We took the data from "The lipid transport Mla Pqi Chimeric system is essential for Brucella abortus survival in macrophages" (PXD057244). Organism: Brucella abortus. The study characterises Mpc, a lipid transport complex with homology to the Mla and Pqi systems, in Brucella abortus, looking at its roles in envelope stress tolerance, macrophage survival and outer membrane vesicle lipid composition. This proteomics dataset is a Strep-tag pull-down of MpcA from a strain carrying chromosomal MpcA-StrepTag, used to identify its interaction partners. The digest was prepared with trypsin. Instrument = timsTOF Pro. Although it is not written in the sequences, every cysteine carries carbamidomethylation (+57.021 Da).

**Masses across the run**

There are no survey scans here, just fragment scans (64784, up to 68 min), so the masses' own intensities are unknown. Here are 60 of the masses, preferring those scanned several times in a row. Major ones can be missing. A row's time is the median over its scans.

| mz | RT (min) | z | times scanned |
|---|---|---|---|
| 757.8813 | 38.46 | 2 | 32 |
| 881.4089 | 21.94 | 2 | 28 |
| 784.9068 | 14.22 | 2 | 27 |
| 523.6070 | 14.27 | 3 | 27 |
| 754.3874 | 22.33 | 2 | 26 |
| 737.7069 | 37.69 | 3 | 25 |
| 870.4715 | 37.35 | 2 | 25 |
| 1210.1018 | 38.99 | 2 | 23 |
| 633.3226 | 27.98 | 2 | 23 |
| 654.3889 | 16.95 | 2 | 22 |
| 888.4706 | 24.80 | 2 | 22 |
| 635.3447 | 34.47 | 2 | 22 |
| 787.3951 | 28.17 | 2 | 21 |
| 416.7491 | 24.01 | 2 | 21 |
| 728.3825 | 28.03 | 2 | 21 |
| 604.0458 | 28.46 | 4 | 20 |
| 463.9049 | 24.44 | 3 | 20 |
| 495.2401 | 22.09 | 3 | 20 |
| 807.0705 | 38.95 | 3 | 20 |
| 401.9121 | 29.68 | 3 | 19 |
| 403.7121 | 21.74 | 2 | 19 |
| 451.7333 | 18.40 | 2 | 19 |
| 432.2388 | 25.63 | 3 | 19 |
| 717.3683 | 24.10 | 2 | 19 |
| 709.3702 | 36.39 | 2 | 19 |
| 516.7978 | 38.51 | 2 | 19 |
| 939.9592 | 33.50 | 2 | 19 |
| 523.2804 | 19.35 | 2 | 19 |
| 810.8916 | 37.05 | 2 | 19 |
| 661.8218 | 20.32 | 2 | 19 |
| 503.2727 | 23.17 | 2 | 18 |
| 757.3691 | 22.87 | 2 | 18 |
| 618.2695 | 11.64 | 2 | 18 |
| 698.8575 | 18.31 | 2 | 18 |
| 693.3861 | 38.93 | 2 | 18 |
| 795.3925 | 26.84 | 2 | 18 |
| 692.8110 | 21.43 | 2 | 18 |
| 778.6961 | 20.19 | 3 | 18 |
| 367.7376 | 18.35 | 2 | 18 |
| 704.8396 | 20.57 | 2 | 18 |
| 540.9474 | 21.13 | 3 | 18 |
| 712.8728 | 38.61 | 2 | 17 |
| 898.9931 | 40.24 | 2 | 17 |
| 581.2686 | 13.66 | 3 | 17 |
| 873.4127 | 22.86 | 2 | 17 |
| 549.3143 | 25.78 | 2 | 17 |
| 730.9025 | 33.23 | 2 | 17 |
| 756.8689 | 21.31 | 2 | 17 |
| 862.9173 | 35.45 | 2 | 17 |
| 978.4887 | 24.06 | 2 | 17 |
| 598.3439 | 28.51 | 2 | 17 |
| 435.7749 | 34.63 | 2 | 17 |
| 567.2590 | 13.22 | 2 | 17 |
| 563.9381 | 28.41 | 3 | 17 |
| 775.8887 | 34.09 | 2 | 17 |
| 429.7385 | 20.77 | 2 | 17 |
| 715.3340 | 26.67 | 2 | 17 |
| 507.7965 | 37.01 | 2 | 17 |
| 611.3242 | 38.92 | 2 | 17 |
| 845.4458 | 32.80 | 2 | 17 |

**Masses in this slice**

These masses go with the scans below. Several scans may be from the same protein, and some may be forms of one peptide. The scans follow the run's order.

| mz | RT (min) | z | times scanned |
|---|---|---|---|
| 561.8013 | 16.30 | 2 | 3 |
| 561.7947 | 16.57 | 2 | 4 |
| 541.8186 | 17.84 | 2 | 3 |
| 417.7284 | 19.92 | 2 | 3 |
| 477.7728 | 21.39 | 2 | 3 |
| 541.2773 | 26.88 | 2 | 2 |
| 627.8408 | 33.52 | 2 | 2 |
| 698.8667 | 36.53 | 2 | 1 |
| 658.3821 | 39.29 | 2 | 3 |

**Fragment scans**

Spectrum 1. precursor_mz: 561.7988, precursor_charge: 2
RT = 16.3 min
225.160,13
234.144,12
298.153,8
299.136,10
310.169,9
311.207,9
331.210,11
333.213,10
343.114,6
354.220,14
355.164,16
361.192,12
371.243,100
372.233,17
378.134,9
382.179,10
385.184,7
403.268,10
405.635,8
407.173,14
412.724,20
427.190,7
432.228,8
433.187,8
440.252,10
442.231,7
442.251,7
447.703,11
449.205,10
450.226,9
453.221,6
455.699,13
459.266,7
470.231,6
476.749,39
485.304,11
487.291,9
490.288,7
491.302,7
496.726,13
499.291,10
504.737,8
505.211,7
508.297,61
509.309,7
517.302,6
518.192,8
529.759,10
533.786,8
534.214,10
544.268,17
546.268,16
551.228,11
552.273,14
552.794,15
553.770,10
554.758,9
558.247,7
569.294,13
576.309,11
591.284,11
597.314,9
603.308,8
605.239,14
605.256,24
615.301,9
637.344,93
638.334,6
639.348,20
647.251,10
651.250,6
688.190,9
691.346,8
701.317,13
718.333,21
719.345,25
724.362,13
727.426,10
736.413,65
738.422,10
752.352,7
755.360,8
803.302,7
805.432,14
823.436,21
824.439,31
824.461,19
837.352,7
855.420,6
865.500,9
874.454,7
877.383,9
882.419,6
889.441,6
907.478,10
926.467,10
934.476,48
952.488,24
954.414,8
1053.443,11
Fragment annotation: y3 = 371.243 | y4 = 508.297 | y5 = 637.344 | y6 = 736.413 | y7 = 823.436 | y8 = 952.488 | y8++ = 476.749 | b6 = 615.301 | y4-H2O = 490.288 | y5-H2O++ = 310.169 | y7-H2O = 805.432 | y8-H2O = 934.476 | parent-H2O++ = 552.794
Proposed peptide: GLESVEHPVR, 99%

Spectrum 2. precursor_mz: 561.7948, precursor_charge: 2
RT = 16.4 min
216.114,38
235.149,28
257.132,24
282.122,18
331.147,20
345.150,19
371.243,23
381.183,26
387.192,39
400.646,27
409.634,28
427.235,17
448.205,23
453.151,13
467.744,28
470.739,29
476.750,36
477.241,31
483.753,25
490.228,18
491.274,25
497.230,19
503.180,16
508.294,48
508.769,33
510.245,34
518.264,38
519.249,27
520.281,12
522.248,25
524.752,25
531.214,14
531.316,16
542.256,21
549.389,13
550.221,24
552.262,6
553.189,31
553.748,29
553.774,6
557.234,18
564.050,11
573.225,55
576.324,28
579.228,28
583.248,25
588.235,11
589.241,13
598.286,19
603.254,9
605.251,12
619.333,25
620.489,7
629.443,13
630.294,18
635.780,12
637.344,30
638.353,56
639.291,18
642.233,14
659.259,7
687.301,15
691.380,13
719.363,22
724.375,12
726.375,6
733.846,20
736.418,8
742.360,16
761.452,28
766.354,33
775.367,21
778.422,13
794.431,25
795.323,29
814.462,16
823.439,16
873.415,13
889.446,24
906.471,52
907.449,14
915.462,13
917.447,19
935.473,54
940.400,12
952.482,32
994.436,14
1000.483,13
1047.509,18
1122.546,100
The same precursor as scan 1 and at about the same time. Recurring here: scan 1's y3, y4, y5, y6, y7, y8 and y8++.
Fragment annotation: y3 = 371.243 | y4 = 508.294 | y5 = 637.344 | y6 = 736.418 | y7 = 823.439 | y8 = 952.482 | y8++ = 476.750 | b4 = 387.192 | y4-NH3 = 491.274 | y5-H2O = 619.333 | y8-NH3 = 935.473 | y8-H2O++ = 467.744
Proposed peptide: GLESVEHPVR, 90%

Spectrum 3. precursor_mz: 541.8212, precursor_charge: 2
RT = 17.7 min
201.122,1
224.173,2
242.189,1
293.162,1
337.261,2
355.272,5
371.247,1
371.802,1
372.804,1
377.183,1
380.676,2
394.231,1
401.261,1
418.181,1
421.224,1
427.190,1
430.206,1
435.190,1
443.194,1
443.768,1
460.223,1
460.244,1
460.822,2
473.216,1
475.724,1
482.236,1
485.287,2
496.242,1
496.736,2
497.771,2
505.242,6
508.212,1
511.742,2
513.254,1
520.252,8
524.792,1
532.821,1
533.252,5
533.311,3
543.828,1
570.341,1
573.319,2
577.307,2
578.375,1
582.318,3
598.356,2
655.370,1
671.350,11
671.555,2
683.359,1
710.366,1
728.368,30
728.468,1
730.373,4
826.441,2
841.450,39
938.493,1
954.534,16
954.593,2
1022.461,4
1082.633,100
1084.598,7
Fragment annotation: y5 = 485.287 | y7 = 671.350 | y8 = 728.368 | y9 = 841.450 | y9++ = 421.224 | y10 = 954.534 | b2 = 242.189 | b3 = 355.272 | b6 = 598.356 | b7 = 655.370 | y8-H2O = 710.366 | b2-H2O = 224.173 | b3-H2O = 337.261 | parent-H2O++ = 532.821 | parent-NH3++ = 533.311 | parent = 1082.633
Proposed peptide: KLLGEGGPVGR, 99%

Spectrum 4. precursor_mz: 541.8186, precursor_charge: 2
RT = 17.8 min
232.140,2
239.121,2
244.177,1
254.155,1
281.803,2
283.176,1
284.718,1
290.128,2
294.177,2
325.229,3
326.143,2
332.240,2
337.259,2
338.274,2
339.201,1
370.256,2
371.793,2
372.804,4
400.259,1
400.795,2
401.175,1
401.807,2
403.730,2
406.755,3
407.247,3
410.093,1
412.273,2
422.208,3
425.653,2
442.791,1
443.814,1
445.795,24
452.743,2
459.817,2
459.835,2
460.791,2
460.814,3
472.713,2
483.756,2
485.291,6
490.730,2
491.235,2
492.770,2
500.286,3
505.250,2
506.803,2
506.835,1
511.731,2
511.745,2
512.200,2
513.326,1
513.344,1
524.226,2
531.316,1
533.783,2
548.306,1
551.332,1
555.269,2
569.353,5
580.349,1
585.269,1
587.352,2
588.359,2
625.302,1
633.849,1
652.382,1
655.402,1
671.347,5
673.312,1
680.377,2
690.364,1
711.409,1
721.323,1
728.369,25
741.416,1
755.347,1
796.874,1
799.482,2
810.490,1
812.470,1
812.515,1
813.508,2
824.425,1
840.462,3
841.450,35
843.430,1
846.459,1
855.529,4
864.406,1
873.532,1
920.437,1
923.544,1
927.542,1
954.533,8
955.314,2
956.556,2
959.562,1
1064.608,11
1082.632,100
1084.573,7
Same precursor as scan 3 and at about the same time. Shared peaks include that scan's y7, y8, y9 and y10.
Fragment annotation: y2 = 232.140 | y7 = 671.347 | y8 = 728.369 | y9 = 841.450 | y10 = 954.533 | y9-NH3 = 824.425 | b3-H2O = 337.259 | b6-H2O = 580.349 | parent = 1082.632
Proposed peptide: KLLGEGGPVGR, 99%

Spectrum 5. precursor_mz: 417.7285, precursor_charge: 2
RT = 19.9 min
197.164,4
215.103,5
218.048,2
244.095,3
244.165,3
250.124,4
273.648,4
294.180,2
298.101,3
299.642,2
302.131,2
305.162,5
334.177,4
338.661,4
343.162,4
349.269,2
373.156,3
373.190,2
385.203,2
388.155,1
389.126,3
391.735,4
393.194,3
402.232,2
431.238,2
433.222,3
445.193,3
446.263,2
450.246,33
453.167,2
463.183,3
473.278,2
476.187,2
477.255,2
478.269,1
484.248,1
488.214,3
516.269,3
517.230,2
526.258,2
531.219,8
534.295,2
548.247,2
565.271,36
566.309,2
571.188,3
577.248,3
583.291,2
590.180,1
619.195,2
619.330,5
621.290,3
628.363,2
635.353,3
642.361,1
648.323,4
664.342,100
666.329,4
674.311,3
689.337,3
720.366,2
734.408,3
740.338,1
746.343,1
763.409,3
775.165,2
Fragment annotation: y3 = 450.246 | y4 = 565.271 | y5 = 664.342 | y6 = 763.409 | b4 = 385.203 | y2-NH3 = 305.162 | y3-NH3 = 433.222 | y4-NH3 = 548.247 | VD internal = 215.103 | VDQ internal = 343.162
Proposed peptide: AVVDQFR, 99%

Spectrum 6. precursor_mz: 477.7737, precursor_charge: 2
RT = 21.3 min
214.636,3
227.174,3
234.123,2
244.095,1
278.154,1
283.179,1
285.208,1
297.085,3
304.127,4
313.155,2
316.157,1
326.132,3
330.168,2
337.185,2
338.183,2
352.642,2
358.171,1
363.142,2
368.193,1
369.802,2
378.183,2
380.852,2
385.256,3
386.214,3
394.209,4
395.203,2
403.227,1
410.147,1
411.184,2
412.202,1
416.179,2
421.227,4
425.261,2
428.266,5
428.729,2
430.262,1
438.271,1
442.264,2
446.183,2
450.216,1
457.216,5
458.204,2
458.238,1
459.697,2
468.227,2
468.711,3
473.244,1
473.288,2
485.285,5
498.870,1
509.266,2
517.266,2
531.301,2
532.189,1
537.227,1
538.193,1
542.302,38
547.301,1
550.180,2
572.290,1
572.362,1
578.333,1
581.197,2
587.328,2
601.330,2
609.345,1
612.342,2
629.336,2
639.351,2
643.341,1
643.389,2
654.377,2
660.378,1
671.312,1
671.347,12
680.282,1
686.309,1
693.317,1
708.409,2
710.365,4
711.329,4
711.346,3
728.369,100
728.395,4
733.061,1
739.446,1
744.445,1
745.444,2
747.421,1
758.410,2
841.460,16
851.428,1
Compared with scan 4, this peptide measures about 128.09 Da lighter. Recurring here: scan 4's y7, y8 and y9.
Fragment annotation: y4 = 428.266 | y5 = 485.285 | y6 = 542.302 | y7 = 671.347 | y8 = 728.369 | y9 = 841.460 | y9++ = 421.227 | b2 = 227.174 | y8-H2O = 710.365 | y8-NH3 = 711.346 | b6-H2O = 509.266
Proposed peptide: LLGEGGPVGR, 99%

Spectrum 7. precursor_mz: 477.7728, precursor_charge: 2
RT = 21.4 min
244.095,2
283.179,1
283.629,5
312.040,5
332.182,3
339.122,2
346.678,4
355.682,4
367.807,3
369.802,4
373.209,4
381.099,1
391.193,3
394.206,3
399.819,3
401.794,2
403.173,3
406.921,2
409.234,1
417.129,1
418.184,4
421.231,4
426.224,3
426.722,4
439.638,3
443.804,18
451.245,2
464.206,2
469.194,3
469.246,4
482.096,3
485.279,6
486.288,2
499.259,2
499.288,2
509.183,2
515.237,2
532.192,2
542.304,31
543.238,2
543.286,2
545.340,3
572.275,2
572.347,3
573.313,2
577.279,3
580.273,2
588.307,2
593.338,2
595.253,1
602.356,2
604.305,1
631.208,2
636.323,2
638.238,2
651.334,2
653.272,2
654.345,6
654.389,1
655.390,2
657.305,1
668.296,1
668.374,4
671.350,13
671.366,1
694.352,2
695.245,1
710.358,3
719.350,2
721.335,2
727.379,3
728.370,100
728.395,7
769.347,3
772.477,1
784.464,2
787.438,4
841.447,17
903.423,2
Same precursor as scan 6 and at about the same time. Shared peaks include scan 6's y5, y6, y7, y8, y9 and y9++.
Fragment annotation: y5 = 485.279 | y6 = 542.304 | y7 = 671.350 | y8 = 728.370 | y9 = 841.447 | y9++ = 421.231 | y8-H2O = 710.358 | y8-H2O++ = 355.682
Proposed peptide: LLGEGGPVGR, 99%

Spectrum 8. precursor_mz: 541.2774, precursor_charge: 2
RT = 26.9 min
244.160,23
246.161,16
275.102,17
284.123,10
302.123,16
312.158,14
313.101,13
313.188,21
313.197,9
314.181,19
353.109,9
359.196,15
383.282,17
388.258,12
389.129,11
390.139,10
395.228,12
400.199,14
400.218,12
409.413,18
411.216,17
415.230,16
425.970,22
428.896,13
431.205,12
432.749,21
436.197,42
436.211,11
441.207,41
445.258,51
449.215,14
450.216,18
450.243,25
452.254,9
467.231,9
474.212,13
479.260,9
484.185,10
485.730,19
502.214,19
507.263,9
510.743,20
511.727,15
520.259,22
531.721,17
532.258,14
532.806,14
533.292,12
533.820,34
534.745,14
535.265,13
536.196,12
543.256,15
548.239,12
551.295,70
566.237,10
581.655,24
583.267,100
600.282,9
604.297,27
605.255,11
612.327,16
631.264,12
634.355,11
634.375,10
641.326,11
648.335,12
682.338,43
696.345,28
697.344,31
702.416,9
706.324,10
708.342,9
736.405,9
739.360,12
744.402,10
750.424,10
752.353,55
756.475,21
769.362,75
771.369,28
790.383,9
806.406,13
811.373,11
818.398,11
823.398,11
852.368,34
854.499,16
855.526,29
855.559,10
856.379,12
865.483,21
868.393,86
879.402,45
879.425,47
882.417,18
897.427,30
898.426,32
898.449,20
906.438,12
Fragment annotation: y2 = 246.161 | y4 = 450.243 | y5 = 551.295 | y6 = 682.338 | y7 = 769.362 | y8 = 897.427 | y8++ = 449.215 | b3 = 313.188 | b4 = 400.218 | y5-H2O = 533.292 | y7-NH3 = 752.353 | y8-H2O = 879.425 | b8-H2O = 818.398 | y8 M+1 = 898.426
Proposed peptide: ALQSMTGFAR, 99%

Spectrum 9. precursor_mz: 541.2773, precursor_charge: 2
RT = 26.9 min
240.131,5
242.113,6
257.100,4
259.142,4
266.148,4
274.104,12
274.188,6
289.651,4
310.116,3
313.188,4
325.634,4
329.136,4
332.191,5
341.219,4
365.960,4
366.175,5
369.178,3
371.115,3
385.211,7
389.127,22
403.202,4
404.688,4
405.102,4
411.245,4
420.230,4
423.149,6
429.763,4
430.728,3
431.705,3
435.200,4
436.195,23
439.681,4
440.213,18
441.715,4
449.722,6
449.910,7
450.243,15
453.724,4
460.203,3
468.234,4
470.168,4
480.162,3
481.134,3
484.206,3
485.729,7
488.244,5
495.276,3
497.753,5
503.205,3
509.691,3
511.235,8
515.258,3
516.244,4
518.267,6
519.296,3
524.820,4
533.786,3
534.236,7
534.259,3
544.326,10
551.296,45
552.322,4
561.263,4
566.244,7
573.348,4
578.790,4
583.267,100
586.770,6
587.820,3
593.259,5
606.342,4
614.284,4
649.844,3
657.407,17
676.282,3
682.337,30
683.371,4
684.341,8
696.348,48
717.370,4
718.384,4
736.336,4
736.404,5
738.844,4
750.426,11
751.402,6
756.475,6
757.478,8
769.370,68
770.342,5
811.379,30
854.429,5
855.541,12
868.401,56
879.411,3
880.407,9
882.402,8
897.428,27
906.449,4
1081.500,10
The same precursor as scan 8 and at about the same time. The peaks in common include that scan's b3, y4, y5, y6, y7 and y8.
Fragment annotation: y4 = 450.243 | y5 = 551.296 | y6 = 682.337 | y7 = 769.370 | y8 = 897.428 | b3 = 313.188 | y8-H2O = 879.411 | y8-NH3 = 880.407 | y8-H2O++ = 440.213
Proposed peptide: ALQSMTGFAR, 99%

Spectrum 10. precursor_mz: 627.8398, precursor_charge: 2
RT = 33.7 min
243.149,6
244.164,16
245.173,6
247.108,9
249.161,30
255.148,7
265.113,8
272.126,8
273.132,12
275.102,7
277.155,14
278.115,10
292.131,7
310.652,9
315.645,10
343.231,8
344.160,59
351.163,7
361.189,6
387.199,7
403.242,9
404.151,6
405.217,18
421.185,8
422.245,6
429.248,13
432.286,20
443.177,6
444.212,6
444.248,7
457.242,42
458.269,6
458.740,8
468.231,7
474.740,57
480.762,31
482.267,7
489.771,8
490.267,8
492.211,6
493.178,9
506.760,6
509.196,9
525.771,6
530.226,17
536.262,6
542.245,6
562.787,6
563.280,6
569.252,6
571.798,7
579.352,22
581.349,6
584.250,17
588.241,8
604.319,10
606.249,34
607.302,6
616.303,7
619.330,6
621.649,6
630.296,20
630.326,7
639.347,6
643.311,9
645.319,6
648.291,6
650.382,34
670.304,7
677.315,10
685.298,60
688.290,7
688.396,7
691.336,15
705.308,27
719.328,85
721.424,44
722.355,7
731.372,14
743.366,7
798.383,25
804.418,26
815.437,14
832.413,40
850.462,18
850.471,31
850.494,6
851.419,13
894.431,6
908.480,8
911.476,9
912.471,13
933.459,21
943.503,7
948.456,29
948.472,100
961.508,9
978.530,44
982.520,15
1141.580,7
Fragment annotation: y4 = 432.286 | y5 = 579.352 | y6 = 650.382 | y7 = 721.424 | y8 = 850.471 | y9 = 978.530 | y9++ = 489.771 | y10 = 1141.580 | b2 = 277.155 | b3 = 405.217 | y9-NH3 = 961.508 | y9-H2O++ = 480.762 | y10-NH3++ = 562.787 | b3-H2O = 387.199 | a2 = 249.161 | parent-NH3++ = 619.330 | EAA internal = 272.126 | YQEA internal = 492.211
Proposed peptide: LYQEAAFLATK, 99%

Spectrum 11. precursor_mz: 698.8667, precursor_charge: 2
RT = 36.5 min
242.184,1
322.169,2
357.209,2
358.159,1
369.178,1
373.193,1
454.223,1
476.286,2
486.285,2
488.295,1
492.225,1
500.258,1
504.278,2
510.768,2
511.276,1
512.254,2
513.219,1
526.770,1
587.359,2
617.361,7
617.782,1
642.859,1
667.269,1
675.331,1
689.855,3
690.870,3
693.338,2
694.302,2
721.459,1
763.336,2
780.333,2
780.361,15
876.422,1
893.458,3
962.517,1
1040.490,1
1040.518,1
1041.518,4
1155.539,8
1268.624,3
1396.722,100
Fragment annotation: y5 = 693.338 | y6 = 780.361 | y7 = 893.458 | y8 = 1040.518 | y9 = 1155.539 | y10 = 1268.624 | b2 = 242.184 | b3 = 357.209 | b4 = 504.278 | b5 = 617.361 | y5-H2O = 675.331 | y6-NH3 = 763.336 | y7-NH3 = 876.422 | y8-NH3++ = 512.254 | a4 = 476.286 | parent-H2O++ = 689.855 | parent = 1396.722
Proposed peptide: KLDFLSQEFNR, 99%

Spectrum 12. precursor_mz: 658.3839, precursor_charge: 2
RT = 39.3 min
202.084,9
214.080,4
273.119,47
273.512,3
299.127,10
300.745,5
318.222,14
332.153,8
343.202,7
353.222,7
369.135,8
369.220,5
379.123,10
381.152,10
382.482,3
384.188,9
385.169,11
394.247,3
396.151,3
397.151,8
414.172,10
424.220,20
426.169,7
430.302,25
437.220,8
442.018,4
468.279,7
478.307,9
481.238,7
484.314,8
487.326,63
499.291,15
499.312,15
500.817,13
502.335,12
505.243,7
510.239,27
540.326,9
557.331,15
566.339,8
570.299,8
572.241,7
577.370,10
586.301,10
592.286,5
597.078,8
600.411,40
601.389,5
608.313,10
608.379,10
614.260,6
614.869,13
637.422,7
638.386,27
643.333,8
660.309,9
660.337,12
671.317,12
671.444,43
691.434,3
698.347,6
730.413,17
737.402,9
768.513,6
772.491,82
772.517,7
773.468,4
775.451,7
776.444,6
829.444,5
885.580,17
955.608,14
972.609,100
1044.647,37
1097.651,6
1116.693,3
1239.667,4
Fragment annotation: y4 = 430.302 | y5 = 487.326 | y6 = 600.411 | y7 = 671.444 | y8 = 772.491 | y9 = 885.580 | y10 = 972.609 | y13++ = 614.869 | b2 = 202.084 | b3 = 273.119 | b9 = 829.444 | y12-NH3 = 1097.651 | b8-H2O = 698.347
Proposed peptide: SNAASITAIGLGLK, 99%

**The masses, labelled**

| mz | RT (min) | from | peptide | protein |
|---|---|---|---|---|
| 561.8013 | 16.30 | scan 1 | GLESVEHPVR | YicC family protein (Q57EQ4) |
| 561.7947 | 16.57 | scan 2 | GLESVEHPVR | YicC family protein (Q57EQ4) |
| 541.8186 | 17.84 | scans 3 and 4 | KLLGEGGPVGR | YicC family protein (Q57EQ4) |
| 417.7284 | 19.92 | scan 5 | AVVDQFR | YicC family protein (Q57EQ4) |
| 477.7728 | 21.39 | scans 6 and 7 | LLGEGGPVGR | YicC family protein (Q57EQ4) |
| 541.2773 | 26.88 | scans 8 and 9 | ALQSMTGFAR | YicC family protein (Q57EQ4) |
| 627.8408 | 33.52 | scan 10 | LYQEAAFLATK | YicC family protein (Q57EQ4) |
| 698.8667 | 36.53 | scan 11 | KLDFLSQEFNR | YicC family protein (Q57EQ4) |
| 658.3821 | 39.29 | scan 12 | SNAASITAIGLGLK | YicC family protein (Q57EQ4) |

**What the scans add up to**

- Scans 1, 2, 3, 4, 5, 6, 7, 8, 9, 10, 11 and 12: 8 peptides of YicC family protein (BruAb1_0485, Q57EQ4). These scans cover residues 2-11, 46-55, 213-223, 242-263 and 272-292 of its 299 residues.